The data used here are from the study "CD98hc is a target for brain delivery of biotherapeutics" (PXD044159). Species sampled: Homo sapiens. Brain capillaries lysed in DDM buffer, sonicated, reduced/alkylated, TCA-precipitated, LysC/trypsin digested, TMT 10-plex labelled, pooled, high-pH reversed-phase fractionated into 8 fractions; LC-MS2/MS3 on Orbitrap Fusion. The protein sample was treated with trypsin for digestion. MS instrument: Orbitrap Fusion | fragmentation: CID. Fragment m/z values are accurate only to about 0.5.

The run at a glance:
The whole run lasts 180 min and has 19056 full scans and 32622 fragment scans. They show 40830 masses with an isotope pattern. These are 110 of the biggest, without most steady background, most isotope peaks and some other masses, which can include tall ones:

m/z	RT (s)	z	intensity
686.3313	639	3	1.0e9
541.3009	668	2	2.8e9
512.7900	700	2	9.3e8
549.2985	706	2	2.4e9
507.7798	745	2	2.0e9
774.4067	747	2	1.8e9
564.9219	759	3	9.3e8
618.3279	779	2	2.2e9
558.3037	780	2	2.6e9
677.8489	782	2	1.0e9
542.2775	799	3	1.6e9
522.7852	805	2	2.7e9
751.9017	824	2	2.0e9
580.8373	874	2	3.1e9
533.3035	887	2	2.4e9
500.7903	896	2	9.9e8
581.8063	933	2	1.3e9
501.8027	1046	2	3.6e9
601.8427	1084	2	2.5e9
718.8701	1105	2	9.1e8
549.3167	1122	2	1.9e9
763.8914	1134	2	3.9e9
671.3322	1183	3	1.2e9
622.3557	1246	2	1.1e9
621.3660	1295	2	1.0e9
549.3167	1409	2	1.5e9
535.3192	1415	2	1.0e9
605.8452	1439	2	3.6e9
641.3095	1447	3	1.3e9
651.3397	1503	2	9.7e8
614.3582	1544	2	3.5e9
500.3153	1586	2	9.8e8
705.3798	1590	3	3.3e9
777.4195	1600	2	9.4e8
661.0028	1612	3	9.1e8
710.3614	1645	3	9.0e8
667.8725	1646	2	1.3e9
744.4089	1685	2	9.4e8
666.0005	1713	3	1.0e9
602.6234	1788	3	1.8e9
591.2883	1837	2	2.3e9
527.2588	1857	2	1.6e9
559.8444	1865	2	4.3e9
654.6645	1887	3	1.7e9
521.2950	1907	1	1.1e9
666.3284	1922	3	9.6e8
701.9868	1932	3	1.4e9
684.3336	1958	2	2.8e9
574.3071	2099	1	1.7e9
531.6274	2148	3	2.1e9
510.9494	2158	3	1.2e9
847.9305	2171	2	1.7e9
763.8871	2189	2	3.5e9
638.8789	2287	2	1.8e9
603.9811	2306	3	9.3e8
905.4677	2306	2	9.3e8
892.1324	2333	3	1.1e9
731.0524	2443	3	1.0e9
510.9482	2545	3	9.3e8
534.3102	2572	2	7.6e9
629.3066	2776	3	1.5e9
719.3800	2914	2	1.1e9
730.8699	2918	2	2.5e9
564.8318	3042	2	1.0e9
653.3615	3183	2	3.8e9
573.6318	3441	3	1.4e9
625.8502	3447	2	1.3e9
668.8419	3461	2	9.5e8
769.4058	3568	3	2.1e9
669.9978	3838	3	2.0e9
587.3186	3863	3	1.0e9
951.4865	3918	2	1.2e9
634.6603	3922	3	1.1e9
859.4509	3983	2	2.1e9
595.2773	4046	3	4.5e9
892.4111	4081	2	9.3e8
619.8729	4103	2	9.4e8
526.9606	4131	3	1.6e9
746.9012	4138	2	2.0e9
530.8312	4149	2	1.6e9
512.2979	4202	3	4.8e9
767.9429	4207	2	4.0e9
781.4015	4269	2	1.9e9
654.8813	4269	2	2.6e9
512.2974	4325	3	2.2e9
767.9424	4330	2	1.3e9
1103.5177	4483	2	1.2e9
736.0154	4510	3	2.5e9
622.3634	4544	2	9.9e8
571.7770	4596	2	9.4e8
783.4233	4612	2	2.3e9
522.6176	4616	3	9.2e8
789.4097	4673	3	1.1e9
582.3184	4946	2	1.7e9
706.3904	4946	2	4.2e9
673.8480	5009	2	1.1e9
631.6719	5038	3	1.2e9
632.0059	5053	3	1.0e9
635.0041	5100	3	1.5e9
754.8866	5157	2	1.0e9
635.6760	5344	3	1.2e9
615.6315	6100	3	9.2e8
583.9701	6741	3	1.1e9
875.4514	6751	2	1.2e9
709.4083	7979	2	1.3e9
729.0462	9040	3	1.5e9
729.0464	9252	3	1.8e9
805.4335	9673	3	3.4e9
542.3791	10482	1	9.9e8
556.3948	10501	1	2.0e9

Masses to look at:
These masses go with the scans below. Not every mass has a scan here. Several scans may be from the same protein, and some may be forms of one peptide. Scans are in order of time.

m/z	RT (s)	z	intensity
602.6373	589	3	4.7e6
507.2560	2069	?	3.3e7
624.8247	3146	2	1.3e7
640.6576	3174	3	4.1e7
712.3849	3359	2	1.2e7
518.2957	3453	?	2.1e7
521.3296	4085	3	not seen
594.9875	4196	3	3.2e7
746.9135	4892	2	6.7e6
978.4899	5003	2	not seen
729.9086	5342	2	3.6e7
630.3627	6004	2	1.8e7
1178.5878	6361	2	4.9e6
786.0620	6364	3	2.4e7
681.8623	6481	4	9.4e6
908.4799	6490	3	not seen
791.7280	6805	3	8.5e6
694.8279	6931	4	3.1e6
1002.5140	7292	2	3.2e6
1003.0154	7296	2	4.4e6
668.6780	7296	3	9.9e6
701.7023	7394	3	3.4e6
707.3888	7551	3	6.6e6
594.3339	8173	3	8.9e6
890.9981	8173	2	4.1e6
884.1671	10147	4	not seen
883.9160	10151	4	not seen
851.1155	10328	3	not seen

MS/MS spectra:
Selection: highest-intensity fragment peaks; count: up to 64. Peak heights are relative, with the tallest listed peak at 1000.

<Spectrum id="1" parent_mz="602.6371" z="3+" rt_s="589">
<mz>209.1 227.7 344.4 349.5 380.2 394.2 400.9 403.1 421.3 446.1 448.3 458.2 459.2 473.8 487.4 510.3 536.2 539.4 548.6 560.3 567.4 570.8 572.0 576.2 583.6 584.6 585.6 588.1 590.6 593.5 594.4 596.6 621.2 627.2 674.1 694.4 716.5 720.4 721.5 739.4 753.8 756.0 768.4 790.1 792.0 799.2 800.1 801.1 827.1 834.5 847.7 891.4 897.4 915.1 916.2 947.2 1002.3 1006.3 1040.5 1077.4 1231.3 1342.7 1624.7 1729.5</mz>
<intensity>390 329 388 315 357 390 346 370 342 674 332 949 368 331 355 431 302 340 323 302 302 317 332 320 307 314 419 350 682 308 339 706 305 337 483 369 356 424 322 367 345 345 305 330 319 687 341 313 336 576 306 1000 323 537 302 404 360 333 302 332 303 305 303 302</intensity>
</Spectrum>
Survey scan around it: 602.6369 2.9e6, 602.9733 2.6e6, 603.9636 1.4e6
Best candidate: HASAPSHVQPSDSEK(tmt) [confident, 99%]
Peak annotations:
mz,ion
891.4,y6
510.3,y7(2+)
1342.7,y10
720.4,y11(2+)
756.0,y12(2+)
799.2,y13(2+)
209.1,b2
394.2,b8(2+)
458.2,b9(2+)
596.6,precursor-18(3+)

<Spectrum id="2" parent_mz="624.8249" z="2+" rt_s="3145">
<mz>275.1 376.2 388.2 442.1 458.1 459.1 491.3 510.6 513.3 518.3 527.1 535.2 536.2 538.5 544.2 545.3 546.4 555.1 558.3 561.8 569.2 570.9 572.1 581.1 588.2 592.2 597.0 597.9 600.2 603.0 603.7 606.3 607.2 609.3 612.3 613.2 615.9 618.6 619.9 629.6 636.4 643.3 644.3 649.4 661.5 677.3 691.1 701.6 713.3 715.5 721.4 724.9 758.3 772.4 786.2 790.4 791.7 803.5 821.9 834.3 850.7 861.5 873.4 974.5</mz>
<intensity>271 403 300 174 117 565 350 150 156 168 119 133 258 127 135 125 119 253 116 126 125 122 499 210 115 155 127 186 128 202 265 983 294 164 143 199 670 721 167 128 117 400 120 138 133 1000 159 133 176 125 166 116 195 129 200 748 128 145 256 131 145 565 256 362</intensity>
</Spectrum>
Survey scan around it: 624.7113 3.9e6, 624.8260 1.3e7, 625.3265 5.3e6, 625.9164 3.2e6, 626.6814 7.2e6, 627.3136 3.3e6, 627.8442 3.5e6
Best candidate: NC(cam)LALADDK(tmt) [confident, 99%]
Peak annotations:
mz,ion
376.2,y1
491.3,y2
606.3,y3
677.3,y4
790.4,y5
861.5,y6
974.5,y7
275.1,b2
388.2,b3
459.1,b4
572.1,b5
643.3,b6
758.3,b7
873.4,b8
772.4,y5-18
615.9,precursor-18(2+)
607.2,y3+i
644.3,b6+i

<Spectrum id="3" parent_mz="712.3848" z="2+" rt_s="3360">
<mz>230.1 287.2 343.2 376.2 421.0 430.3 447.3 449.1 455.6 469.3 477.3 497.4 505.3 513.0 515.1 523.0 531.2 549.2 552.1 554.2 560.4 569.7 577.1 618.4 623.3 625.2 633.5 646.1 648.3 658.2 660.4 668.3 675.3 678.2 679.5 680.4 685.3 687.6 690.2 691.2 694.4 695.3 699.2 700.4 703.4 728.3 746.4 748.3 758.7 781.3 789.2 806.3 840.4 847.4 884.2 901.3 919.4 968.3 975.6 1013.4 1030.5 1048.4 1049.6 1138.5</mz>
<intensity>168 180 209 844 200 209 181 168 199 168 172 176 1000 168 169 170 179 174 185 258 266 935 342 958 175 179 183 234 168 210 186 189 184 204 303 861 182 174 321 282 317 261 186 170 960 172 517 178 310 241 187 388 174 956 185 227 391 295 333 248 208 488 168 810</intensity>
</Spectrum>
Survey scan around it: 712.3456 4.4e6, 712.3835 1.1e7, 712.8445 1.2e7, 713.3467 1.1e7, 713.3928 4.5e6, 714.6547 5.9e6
Best candidate: LGDYQTQLEK(tmt) [confident, 99%]
Peak annotations:
mz,ion
376.2,y1
505.3,y2
618.4,y3
746.4,y4
847.4,y5
975.6,y6
1138.5,y7
569.7,y7(2+)
449.1,b4
577.1,b5
678.2,b6
806.3,b7
919.4,b8
1048.4,b9
789.2,b7-17
901.3,b8-18
549.2,a5
703.4,precursor-18(2+)

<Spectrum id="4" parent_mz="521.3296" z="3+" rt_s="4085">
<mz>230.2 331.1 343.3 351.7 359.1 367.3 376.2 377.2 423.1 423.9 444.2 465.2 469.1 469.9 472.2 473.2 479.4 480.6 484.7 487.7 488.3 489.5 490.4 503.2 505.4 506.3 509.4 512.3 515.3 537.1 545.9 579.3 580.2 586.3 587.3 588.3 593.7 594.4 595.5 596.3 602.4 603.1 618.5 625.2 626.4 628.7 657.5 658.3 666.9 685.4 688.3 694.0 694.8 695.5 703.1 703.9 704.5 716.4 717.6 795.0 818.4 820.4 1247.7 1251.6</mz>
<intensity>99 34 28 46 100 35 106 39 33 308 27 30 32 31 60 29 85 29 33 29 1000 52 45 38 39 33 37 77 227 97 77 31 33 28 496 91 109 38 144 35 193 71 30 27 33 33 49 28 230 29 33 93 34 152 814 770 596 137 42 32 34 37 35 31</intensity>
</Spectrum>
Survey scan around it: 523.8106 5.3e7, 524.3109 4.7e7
Best candidate: (tmt)-EIDEK(tmt)LK(tmt) [fairly confident, 90%]
Peak annotations:
mz,ion
376.2,y1
423.9,y3(2+)
488.3,y4(2+)
545.9,y5(2+)
602.4,y6(2+)
472.2,b2
587.3,b3
716.4,b4
479.4,y4-18(2+)
331.1,a1
444.2,a2
537.1,y5-18(2+) or b5(2+)
593.7,b6(2+) or y6-18(2+)
515.3,precursor-18(3+)
377.2,y1+i
588.3,b3+i

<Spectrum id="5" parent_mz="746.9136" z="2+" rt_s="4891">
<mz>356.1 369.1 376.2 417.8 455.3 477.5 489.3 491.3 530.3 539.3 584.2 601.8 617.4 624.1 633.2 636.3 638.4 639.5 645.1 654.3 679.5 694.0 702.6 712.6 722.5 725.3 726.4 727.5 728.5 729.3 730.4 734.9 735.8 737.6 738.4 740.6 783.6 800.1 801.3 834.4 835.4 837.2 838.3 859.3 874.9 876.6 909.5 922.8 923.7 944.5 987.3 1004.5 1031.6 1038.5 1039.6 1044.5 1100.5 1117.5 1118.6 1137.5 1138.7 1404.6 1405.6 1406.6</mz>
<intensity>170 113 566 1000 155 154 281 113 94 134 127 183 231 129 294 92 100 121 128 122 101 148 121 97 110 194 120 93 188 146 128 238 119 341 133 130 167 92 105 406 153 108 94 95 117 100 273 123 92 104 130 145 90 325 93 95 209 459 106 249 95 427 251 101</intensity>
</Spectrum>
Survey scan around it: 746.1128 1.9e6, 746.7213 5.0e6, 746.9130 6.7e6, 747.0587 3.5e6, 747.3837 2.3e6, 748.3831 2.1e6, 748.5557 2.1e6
Best candidate: NLQVEYEQLK(tmt) [confident, 99%]
Peak annotations:
mz,ion
376.2,y1
489.3,y2
617.4,y3
909.5,y5
1038.5,y6
1137.5,y7
356.1,b3
584.2,b5
1004.5,b8
1117.5,b9
859.3,b7-17
987.3,b8-17
1100.5,b9-17
455.3,b4 or y5(2+)
737.6,precursor-18(2+)
1039.6,y6+i
1118.6,b9+i
1138.7,y7+i

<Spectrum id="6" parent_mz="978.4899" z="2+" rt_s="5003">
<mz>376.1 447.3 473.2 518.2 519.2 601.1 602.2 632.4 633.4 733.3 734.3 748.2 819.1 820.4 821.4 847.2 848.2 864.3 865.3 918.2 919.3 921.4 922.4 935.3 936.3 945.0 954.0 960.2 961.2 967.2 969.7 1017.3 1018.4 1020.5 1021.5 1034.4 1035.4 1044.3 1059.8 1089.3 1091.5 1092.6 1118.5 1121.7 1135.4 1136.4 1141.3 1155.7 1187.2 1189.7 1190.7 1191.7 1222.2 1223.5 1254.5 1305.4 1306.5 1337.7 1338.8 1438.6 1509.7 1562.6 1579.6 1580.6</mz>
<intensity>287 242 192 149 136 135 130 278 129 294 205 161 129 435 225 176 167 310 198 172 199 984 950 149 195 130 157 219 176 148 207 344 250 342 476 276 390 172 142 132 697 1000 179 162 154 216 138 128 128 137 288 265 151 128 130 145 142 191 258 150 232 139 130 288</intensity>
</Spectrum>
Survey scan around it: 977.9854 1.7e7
Best candidate: MDENEFVAVTSTNAAK(tmt) [fairly confident, 90%]
Peak annotations:
mz,ion
447.3,y2
518.2,y3
632.4,y4
733.3,y5
820.4,y6
921.4,y7
1020.5,y8
1091.5,y9
1190.7,y10
1337.7,y11
865.3,b7
936.3,b8
1035.4,b9
1136.4,b10
1223.5,b11
1438.6,b13
1509.7,b14
1580.6,b15
601.1,b5-18
748.2,b6-18
847.2,b7-18
918.2,b8-18
919.3,b8-17
1017.3,b9-18
1118.5,b10-18
1562.6,b15-18
376.1,b3 or y1
633.4,y4+i
821.4,y6+i
1191.7,y10+i

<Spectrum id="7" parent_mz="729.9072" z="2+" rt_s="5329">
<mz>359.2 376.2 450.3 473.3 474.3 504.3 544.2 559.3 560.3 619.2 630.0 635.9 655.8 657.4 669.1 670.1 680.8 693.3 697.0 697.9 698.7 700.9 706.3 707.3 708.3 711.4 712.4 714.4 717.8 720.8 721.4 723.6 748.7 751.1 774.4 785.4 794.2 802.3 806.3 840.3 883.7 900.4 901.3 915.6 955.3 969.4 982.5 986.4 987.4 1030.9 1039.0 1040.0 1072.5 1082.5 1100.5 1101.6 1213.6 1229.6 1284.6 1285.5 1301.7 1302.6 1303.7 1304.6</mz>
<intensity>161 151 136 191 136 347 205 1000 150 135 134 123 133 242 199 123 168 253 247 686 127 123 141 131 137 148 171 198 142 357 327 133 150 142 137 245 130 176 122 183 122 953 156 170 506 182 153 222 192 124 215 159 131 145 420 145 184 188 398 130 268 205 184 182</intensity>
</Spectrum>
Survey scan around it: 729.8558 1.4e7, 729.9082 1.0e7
Best candidate: (tmt)-ENALQDSILAR [confident, 99%]
Peak annotations:
mz,ion
559.3,y5
802.3,y7
915.6,y8
986.4,y9
1100.5,y10
473.3,b2
544.2,b3
657.4,b4
785.4,b5
900.4,b6
1213.6,b9
1284.6,b10
359.2,y3 or b1
969.4,b7-18 or y9-17
1082.5,b8-18 or y10-18
720.8,precursor-18(2+)
560.3,y5+i
901.3,b6+i
1101.6,y10+i
1285.5,b10+i

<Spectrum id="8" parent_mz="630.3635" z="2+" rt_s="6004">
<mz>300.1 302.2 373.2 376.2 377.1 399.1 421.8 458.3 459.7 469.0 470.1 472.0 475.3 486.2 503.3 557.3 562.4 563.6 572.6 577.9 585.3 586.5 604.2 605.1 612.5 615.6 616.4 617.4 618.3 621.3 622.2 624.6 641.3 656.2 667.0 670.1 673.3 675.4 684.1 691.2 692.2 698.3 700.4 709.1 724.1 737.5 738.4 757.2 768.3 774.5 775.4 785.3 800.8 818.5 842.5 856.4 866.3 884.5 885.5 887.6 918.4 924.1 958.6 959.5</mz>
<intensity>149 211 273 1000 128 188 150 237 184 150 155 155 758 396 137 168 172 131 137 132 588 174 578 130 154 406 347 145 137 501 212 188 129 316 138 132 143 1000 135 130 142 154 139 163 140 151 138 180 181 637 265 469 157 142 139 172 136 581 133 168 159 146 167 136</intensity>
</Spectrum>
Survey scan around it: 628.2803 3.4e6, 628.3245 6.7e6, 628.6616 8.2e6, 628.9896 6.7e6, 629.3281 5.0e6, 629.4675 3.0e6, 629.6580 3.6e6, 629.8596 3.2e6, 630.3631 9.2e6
Best candidate: WDAIVAEVK(tmt) [confident, 99%]
Peak annotations:
mz,ion
376.2,y1
475.3,y2
604.2,y3
675.4,y4
774.5,y5
887.6,y6
958.6,y7
302.2,b2
373.2,b3
486.2,b4
585.3,b5
656.2,b6
785.3,b7
884.5,b8
458.3,y2-17
621.3,precursor-18(2+)
377.1,y1+i
605.1,y3+i
775.4,y5+i
885.5,b8+i

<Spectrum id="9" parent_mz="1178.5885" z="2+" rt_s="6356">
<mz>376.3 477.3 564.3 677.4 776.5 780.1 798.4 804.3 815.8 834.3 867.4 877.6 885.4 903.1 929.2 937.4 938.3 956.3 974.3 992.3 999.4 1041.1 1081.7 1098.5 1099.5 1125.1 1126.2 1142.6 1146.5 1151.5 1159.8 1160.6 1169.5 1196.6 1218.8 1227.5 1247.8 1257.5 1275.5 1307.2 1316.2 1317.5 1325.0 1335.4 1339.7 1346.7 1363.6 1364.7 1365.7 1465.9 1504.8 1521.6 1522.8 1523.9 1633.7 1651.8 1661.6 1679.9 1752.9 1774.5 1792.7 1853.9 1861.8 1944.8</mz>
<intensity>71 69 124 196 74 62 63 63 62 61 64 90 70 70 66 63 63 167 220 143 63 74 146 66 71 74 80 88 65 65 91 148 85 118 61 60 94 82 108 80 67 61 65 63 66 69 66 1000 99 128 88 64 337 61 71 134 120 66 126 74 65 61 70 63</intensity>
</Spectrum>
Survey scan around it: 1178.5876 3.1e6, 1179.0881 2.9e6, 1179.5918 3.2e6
Best candidate: AASADSTTEGTPADGFTVLSTK(tmt) [confident, 99%]
Peak annotations:
mz,ion
376.3,y1
477.3,y2
564.3,y3
677.4,y4
776.5,y5
877.6,y6
1081.7,y8
1196.6,y9
1364.7,y11
1465.9,y12
1522.8,y13
1651.8,y14
1752.9,y15
1853.9,y16
834.3,b9
992.3,b11
1160.6,b13
1275.5,b14
1679.9,b18
1792.7,b19
1346.7,y11-18
1504.8,y13-18
1098.5,y20-18(2+)
974.3,b11-18
1142.6,b13-18
1257.5,b14-18
1661.6,b18-18
1861.8,b20-18
1169.5,precursor-18(2+)
1365.7,y11+i
1523.9,y13+i

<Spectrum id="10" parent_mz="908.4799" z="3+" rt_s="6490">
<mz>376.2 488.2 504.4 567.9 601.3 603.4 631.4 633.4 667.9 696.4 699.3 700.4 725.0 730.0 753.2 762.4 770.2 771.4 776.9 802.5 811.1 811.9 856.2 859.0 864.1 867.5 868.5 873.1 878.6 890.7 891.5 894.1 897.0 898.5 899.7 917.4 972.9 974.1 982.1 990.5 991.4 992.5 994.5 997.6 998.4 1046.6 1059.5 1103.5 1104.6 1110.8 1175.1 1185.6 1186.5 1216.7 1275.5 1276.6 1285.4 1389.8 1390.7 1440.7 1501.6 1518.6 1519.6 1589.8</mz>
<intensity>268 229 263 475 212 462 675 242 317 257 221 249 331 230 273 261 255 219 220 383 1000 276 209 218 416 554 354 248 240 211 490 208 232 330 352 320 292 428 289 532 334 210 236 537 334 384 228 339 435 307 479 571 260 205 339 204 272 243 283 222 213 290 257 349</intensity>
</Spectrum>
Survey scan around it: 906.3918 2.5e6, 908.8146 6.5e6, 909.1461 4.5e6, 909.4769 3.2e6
Best candidate: (tmt)-DLGALAQVHAENGDIVEEEQK(tmt) [confident, 99%]
Peak annotations:
mz,ion
376.2,y1
504.4,y2
633.4,y3
762.4,y4
891.5,y5
990.5,y6
1103.5,y7
1275.5,y9
1389.8,y10
1518.6,y11
1589.8,y12
864.1,y13(2+)
699.3,b5
898.5,b7
997.6,b8
567.9,b9(2+)
603.4,b10(2+)
667.9,b11(2+)
725.0,b12(2+)
753.2,b13(2+)
811.1,b14(2+)
867.5,b15(2+)
917.4,b16(2+)
1110.8,b19(2+)
991.4,y6+i
998.4,b8+i
1276.6,y9+i
1519.6,y11+i

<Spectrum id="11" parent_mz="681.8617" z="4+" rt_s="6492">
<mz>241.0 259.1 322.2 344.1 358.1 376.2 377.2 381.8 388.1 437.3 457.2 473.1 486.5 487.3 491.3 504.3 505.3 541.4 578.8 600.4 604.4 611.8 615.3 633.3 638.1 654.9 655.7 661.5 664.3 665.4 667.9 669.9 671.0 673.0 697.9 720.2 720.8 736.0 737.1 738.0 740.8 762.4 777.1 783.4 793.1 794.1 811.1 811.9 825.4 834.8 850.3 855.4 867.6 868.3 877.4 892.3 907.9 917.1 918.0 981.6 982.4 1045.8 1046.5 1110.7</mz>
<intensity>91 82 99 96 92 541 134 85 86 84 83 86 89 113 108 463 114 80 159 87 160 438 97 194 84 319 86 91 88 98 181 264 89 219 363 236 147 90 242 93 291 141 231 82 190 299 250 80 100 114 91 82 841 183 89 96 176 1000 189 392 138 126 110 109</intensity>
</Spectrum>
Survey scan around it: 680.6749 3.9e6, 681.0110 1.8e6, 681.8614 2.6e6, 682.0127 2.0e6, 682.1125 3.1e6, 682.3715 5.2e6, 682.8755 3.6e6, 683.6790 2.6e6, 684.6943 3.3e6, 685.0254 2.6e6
Best candidate: (tmt)-DLGALAQVHAENGDIVEEEQK(tmt) isolated at M+1 [confident, 99%]
Peak annotations:
mz,ion
376.2,y1
504.3,y2
633.3,y3
762.4,y4
381.8,y4(2+)
667.9,b11(2+)
811.1,b14(2+)
867.6,b15(2+)
917.1,b16(2+)
981.6,b17(2+)
1110.7,b19(2+)
615.3,y3-18
487.3,a3 or y2-17
377.2,y1+i
505.3,y2+i

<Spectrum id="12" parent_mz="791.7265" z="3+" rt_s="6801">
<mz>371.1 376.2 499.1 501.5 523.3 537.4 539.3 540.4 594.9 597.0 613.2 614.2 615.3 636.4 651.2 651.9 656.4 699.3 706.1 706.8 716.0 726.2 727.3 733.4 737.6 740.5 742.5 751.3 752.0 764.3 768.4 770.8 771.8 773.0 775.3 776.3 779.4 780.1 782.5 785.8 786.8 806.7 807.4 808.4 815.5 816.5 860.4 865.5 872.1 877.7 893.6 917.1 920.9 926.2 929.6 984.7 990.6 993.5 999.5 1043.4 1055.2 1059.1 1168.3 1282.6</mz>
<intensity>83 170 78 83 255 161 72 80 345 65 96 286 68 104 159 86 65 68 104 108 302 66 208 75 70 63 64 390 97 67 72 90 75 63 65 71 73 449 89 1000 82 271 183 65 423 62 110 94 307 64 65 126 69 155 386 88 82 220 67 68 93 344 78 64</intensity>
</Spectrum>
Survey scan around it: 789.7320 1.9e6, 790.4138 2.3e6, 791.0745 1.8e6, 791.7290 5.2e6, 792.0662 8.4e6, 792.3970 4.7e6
Best candidate: QQMQDIQAEIDAHNDIFK(tmt) [confident, 99%]
Peak annotations:
mz,ion
376.2,y1
523.3,y2
636.4,y3
865.5,y5
594.9,y8(2+)
716.0,y10(2+)
815.5,y12(2+)
872.1,y13(2+)
929.6,y14(2+)
993.5,y15(2+)
1059.1,y16(2+)
999.5,b17(2+)
733.4,y4-18
742.5,y11-18(2+)
371.1,b3-17
499.1,b4-17
613.2,b5-18
726.2,b6-18
727.3,b6-17
860.4,b15-18(2+)
917.1,b16-18(2+)
990.6,b17-18(2+)
501.5,y11(3+) or y6(2+)
614.2,b5-17 or y14-18(3+)
651.2,y9(2+) or b11(2+)
706.8,y10-18(2+) or y16(3+)
751.3,y4 or y11(2+)
926.2,b8-17 or b16(2+)
785.8,precursor-18(3+)

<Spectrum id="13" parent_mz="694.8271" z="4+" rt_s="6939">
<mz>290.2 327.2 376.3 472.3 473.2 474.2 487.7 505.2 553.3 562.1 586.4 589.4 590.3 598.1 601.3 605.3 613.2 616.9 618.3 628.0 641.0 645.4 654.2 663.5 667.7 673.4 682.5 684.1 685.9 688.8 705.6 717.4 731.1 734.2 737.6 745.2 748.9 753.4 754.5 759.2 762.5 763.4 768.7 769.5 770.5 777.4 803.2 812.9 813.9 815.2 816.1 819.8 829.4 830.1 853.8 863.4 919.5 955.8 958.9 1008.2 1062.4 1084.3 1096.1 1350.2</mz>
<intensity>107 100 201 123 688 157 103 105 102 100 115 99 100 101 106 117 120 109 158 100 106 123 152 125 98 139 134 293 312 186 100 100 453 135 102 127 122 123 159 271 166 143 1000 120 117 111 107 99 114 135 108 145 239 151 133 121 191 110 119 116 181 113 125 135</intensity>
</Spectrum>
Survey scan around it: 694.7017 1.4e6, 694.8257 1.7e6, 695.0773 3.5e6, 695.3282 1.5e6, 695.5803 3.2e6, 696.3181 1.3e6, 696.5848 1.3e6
Best candidate: no reliable match

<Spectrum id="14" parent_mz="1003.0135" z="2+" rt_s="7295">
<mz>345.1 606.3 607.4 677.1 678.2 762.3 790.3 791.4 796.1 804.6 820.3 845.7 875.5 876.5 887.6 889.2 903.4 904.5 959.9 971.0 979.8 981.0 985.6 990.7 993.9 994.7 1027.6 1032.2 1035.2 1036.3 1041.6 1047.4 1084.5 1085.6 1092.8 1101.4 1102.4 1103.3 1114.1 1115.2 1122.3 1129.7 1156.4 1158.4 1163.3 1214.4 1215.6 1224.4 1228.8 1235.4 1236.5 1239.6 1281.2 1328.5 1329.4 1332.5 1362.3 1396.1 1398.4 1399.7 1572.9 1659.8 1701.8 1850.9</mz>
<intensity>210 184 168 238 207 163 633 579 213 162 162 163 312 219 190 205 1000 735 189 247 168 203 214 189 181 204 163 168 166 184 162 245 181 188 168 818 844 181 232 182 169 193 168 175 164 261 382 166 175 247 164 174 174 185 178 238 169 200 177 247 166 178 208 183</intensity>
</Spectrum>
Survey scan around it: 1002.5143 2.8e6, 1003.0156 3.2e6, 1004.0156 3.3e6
Best candidate: (tmt)-DNFALIPEGTN(deam)GIEER [leaning, 75%]
Peak annotations:
mz,ion
1102.4,y10
1215.6,y11
1328.5,y12
1399.7,y13
345.1,b1
606.3,b3
790.3,b5
903.4,b6
1129.7,b8
1572.9,b13
1701.8,b14
762.3,a5
875.5,a6
993.9,precursor-18(2+)
904.5,b6+i
1103.3,y10+i
1329.4,y12+i

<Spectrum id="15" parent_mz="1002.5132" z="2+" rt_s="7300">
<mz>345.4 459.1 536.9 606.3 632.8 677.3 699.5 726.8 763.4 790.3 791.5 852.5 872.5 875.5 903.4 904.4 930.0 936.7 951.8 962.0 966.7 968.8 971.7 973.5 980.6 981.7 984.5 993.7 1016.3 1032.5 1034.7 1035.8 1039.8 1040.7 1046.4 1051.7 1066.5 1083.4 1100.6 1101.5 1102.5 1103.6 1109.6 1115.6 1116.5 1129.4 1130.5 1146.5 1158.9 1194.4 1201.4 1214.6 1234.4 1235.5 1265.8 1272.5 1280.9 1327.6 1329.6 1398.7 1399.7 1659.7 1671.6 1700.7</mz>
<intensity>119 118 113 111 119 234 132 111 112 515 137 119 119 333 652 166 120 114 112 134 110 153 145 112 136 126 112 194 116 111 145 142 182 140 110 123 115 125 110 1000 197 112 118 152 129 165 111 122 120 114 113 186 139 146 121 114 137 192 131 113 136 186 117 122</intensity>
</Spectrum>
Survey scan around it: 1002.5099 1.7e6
Best candidate: (tmt)-DNFALIPEGTNGIEER [confident, 99%]
Peak annotations:
mz,ion
875.5,y8
1101.5,y10
1214.6,y11
1327.6,y12
1398.7,y13
1659.7,y15
459.1,b2
606.3,b3
677.3,b4
790.3,b5
903.4,b6
1129.4,b8
1700.7,b14
1083.4,y10-18
993.7,precursor-18(2+)
791.5,b5+i
904.4,b6+i
1102.5,y10+i
1130.5,b8+i

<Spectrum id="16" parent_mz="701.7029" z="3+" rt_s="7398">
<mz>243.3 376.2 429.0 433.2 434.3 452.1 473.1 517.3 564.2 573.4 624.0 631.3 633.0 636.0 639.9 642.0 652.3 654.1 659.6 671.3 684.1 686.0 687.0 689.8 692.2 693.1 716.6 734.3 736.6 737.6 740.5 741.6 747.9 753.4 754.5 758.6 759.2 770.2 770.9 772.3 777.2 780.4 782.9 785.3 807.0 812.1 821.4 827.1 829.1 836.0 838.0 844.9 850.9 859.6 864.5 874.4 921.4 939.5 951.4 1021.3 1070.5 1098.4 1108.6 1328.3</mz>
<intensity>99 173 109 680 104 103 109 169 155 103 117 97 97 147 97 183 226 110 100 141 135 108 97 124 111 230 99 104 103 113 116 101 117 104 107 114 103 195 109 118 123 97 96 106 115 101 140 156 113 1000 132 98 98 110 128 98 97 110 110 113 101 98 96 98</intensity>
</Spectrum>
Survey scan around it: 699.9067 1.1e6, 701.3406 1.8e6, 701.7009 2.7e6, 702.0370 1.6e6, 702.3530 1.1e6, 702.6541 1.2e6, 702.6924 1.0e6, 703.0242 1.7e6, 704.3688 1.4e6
Best candidate: ADELNQTGQILVEQMGK(tmt) [confident, 99%]
Peak annotations:
mz,ion
376.2,y1
433.2,y2
564.2,y3
692.2,y4
821.4,y5
517.3,y7(2+)
838.0,y13(2+)
671.3,b6
772.3,b7
1070.5,b10
642.0,b12(2+)
836.0,b15(2+)
864.5,b16(2+)
434.3,y2+i

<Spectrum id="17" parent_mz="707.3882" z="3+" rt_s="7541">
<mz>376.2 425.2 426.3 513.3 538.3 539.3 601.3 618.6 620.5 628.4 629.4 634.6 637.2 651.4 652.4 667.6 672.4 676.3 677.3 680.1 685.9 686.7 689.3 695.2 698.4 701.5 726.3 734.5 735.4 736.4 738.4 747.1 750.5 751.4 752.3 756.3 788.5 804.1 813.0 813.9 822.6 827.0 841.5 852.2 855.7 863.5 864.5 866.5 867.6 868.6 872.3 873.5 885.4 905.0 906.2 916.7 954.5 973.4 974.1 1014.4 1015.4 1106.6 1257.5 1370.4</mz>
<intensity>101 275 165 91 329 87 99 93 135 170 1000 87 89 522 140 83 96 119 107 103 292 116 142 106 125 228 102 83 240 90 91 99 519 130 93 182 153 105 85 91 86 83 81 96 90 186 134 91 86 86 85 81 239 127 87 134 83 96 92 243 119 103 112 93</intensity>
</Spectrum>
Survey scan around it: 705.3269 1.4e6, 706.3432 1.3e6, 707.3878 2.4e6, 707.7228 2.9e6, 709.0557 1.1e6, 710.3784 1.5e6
Best candidate: (tmt)-PVSDQEENELVILHLR [confident, 99%]
Peak annotations:
mz,ion
425.2,y3
538.3,y4
651.4,y5
750.5,y6
863.5,y7
1106.6,y9
618.6,y10(2+)
747.1,y12(2+)
513.3,b3
756.3,b5
885.4,b6
1014.4,b7
1257.5,b9
629.4,b9(2+)
685.9,b10(2+)
735.4,b11(2+)
973.4,b15(2+)
726.3,b11-18(2+)
701.5,precursor-18(3+)
539.3,y4+i
652.4,y5+i
751.4,y6+i
1015.4,b7+i

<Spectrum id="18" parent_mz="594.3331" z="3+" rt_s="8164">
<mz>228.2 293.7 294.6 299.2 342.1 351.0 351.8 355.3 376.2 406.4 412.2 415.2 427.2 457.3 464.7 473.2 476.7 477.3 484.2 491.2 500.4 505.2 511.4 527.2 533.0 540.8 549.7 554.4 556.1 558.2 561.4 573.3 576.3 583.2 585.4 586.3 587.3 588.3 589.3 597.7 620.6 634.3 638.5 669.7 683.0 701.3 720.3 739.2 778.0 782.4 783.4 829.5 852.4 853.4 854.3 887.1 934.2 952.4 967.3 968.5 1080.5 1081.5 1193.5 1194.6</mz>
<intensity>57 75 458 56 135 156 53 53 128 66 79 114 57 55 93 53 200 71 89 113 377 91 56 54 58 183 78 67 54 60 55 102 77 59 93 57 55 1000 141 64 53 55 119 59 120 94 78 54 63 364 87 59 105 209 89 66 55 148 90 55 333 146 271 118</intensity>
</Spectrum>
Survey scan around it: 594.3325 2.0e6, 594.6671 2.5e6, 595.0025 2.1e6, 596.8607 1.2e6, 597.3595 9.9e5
Best candidate: LLDPEDVAVQLPDK(tmt) [confident, 99%]
Peak annotations:
mz,ion
376.2,y1
491.2,y2
588.3,y3
294.6,y3(2+)
701.3,y4
829.5,y5
415.2,y5(2+)
464.7,y6(2+)
500.4,y7(2+)
549.7,y8(2+)
720.3,y11(2+)
778.0,y12(2+)
342.1,b3
782.4,b7
853.4,b8
427.2,b8(2+)
952.4,b9
476.7,b9(2+)
1080.5,b10
1193.5,b11
473.2,y2-18
540.8,b10(2+) or y8-18(2+)
589.3,y3+i
783.4,b7+i
854.3,b8+i
1081.5,b10+i
1194.6,b11+i

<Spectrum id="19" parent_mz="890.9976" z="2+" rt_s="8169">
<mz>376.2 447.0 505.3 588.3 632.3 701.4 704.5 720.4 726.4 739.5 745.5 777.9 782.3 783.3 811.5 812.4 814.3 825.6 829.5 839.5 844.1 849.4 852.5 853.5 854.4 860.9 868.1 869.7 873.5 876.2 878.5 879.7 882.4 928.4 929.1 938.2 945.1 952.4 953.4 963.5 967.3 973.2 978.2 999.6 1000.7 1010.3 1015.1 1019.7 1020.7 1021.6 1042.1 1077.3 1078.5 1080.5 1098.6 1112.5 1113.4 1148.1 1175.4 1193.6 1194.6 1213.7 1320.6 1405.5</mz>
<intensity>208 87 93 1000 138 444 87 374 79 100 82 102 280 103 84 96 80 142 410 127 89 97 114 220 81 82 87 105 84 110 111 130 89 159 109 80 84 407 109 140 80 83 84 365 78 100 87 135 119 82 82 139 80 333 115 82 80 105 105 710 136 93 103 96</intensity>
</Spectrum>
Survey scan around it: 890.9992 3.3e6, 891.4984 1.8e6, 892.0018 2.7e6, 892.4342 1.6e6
The same neutral mass as scan 18, in a different charge state and at about the same time. The peaks in common include scan 18's b10, b11, y1, y3, y4, y5, y11(2+) and y12(2+).
Best candidate: LLDPEDVAVQLPDK(tmt) [confident, 99%]
Peak annotations:
mz,ion
376.2,y1
588.3,y3
701.4,y4
829.5,y5
928.4,y6
999.6,y7
1098.6,y8
1213.7,y9
720.4,y11(2+)
777.9,y12(2+)
782.3,b7
853.5,b8
952.4,b9
1080.5,b10
1193.6,b11
1405.5,b13
811.5,y5-18
783.3,b7+i
854.4,b8+i
953.4,b9+i
1000.7,y7+i
1194.6,b11+i

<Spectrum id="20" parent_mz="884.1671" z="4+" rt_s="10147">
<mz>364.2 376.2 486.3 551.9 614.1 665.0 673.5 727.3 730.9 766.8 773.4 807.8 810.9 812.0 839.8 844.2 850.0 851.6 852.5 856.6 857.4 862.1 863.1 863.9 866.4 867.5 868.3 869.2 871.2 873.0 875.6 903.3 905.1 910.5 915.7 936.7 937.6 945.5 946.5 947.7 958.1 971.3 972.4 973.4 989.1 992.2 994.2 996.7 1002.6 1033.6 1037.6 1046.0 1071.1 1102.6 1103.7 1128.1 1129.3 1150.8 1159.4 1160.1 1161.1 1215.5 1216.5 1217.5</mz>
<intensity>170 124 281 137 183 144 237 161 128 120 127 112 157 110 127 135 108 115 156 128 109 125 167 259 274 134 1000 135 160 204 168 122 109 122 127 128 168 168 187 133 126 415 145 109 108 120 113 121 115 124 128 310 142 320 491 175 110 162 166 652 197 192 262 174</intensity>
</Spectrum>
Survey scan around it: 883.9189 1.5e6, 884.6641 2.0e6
Best candidate: (tmt)-QQQLEDMIIDSLQ(deam)WDDHREETEELM(ox)R [leaning, 70%] / (tmt)-QQQLEDMIIDSLQWDDHREETEELM(ox)R isolated at M+1 [doubtful, 15%]
Peak annotations for the first candidate:
mz,ion
1002.6,y15(2+)
1046.0,y16(2+)
1103.7,y17(2+)
1160.1,y18(2+)
1216.5,y19(2+)
486.3,b2
727.3,b4
856.6,b5
971.3,b6
1102.6,b7
1215.5,b8
972.4,b6+i

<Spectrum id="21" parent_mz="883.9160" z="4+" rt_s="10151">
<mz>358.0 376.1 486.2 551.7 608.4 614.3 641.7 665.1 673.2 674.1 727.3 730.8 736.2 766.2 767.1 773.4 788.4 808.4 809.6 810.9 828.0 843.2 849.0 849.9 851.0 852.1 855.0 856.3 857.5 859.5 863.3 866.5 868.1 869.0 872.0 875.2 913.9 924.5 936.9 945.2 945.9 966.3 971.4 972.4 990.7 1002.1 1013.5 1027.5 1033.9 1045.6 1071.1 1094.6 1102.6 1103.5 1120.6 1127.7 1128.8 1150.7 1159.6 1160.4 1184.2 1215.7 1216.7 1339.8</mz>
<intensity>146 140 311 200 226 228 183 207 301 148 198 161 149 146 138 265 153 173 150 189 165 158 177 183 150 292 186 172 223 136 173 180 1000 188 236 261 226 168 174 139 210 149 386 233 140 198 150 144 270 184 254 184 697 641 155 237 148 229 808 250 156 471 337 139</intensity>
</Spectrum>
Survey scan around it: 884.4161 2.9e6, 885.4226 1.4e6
Best candidate: (tmt)-QQQLEDMIIDSLQWDDHREETEELM(ox)R [confident, 99%]
Peak annotations:
mz,ion
673.2,y10(2+)
730.8,y11(2+)
788.4,y12(2+)
945.9,y14(2+)
1002.1,y15(2+)
1045.6,y16(2+)
1159.6,y18(2+)
486.2,b2
614.3,b3
727.3,b4
856.3,b5
971.4,b6
1215.7,b8
1102.6,b7 or y17(2+)
972.4,b6+i
1216.7,b8+i

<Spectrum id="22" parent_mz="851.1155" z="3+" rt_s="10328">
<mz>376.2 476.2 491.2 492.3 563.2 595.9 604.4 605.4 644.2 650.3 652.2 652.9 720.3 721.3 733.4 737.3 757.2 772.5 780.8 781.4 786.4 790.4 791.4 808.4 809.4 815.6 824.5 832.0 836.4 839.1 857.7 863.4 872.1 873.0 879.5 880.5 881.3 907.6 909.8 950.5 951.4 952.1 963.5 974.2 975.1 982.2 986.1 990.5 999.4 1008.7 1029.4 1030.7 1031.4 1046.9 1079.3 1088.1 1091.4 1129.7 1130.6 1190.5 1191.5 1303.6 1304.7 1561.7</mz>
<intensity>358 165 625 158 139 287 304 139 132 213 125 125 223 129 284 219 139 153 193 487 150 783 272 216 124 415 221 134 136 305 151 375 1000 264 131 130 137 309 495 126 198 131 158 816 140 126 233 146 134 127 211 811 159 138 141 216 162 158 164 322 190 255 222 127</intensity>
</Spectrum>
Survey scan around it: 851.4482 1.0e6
Best candidate: (tmt)-ETDQM(ox)LQVLQESLGELDK(tmt) isolated at M+1 [fairly confident, 85%]
Peak annotations:
mz,ion
376.2,y1
491.2,y2
604.4,y3
733.4,y4
790.4,y5
990.5,y7
963.5,b6
1091.4,b7
1190.5,b8
1303.6,b9
652.2,b9(2+)
781.4,b11(2+)
824.5,b12(2+)
909.8,b14(2+)
974.2,b15(2+)
1030.7,b16(2+)
815.6,b12-18(2+)
872.1,b13-18(2+)
492.3,y2+i
605.4,y3+i
791.4,y5+i
1191.5,b8+i
1304.7,b9+i

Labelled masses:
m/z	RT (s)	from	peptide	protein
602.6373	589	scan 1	HASAPSHVQPSDSEK(tmt)	TBC1D4
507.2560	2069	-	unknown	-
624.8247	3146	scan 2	NC(cam)LALADDK(tmt)	MACROH2A1
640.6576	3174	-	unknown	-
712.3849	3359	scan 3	LGDYQTQLEK(tmt)	UTRN
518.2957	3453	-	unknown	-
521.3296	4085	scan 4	(tmt)-EIDEK(tmt)LK(tmt)	-
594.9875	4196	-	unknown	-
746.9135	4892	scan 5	NLQVEYEQLK(tmt)	UTRN
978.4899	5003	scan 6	MDENEFVAVTSTNAAK(tmt)	DPYSL4
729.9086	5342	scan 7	(tmt)-ENALQDSILAR	UTRN
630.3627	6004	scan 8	WDAIVAEVK(tmt)	UTRN
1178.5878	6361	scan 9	AASADSTTEGTPADGFTVLSTK(tmt)	MACROH2A1
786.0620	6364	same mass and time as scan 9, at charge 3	AASADSTTEGTPADGFTVLSTK(tmt)	MACROH2A1
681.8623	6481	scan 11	(tmt)-DLGALAQVHAENGDIVEEEQK(tmt) isolated at M+1	DPYSL4
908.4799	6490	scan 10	(tmt)-DLGALAQVHAENGDIVEEEQK(tmt)	DPYSL4
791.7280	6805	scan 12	QQMQDIQAEIDAHNDIFK(tmt)	UTRN
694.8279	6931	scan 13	unknown	-
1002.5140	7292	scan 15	(tmt)-DNFALIPEGTNGIEER	DPYSL4
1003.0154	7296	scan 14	(tmt)-DNFALIPEGTN(deam)GIEER (uncertain)	DPYSL4, if the peptide is right
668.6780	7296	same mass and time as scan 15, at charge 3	(tmt)-DNFALIPEGTNGIEER	DPYSL4
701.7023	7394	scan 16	ADELNQTGQILVEQMGK(tmt)	UTRN
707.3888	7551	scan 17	(tmt)-PVSDQEENELVILHLR	TBC1D4
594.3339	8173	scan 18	LLDPEDVAVQLPDK(tmt)	UTRN
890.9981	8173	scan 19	LLDPEDVAVQLPDK(tmt)	UTRN
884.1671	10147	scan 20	(tmt)-QQQLEDMIIDSLQ(deam)WDDHREETEELM(ox)R (modification uncertain)	UTRN
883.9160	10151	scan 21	(tmt)-QQQLEDMIIDSLQWDDHREETEELM(ox)R	UTRN
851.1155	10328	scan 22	(tmt)-ETDQM(ox)LQVLQESLGELDK(tmt) isolated at M+1	UTRN

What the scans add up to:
- Scans 1 and 17: 2 peptides of TBC1 domain family member 4 (TBC1D4, O60343). These scans cover residues 339-353 and 504-519 of its 1298 residues.
- Scans 2 and 9: 2 peptides of Core histone macro-H2A.1 (MACROH2A1, O75367). These scans cover residues 168-189 and 293-301 of its 369 residues.
- Scans 3, 5, 7, 8, 12, 16, 18, 19, 20, 21 and 22: 9 peptides of Utrophin (UTRN, P46939). These scans cover residues 227-240, 745-761, 1099-1108, 1341-1358, 2065-2073, 2328-2353, 2476-2486, 2490-2507 and 3276-3285 of its 3433 residues.
- Scans 6, 10, 11 and 15: 3 peptides of Dihydropyrimidinase-related protein 4 (DPYSL4, O14531). These scans cover residues 190-210, 346-361 and 375-390 of its 572 residues. Scan 14 may belong here too.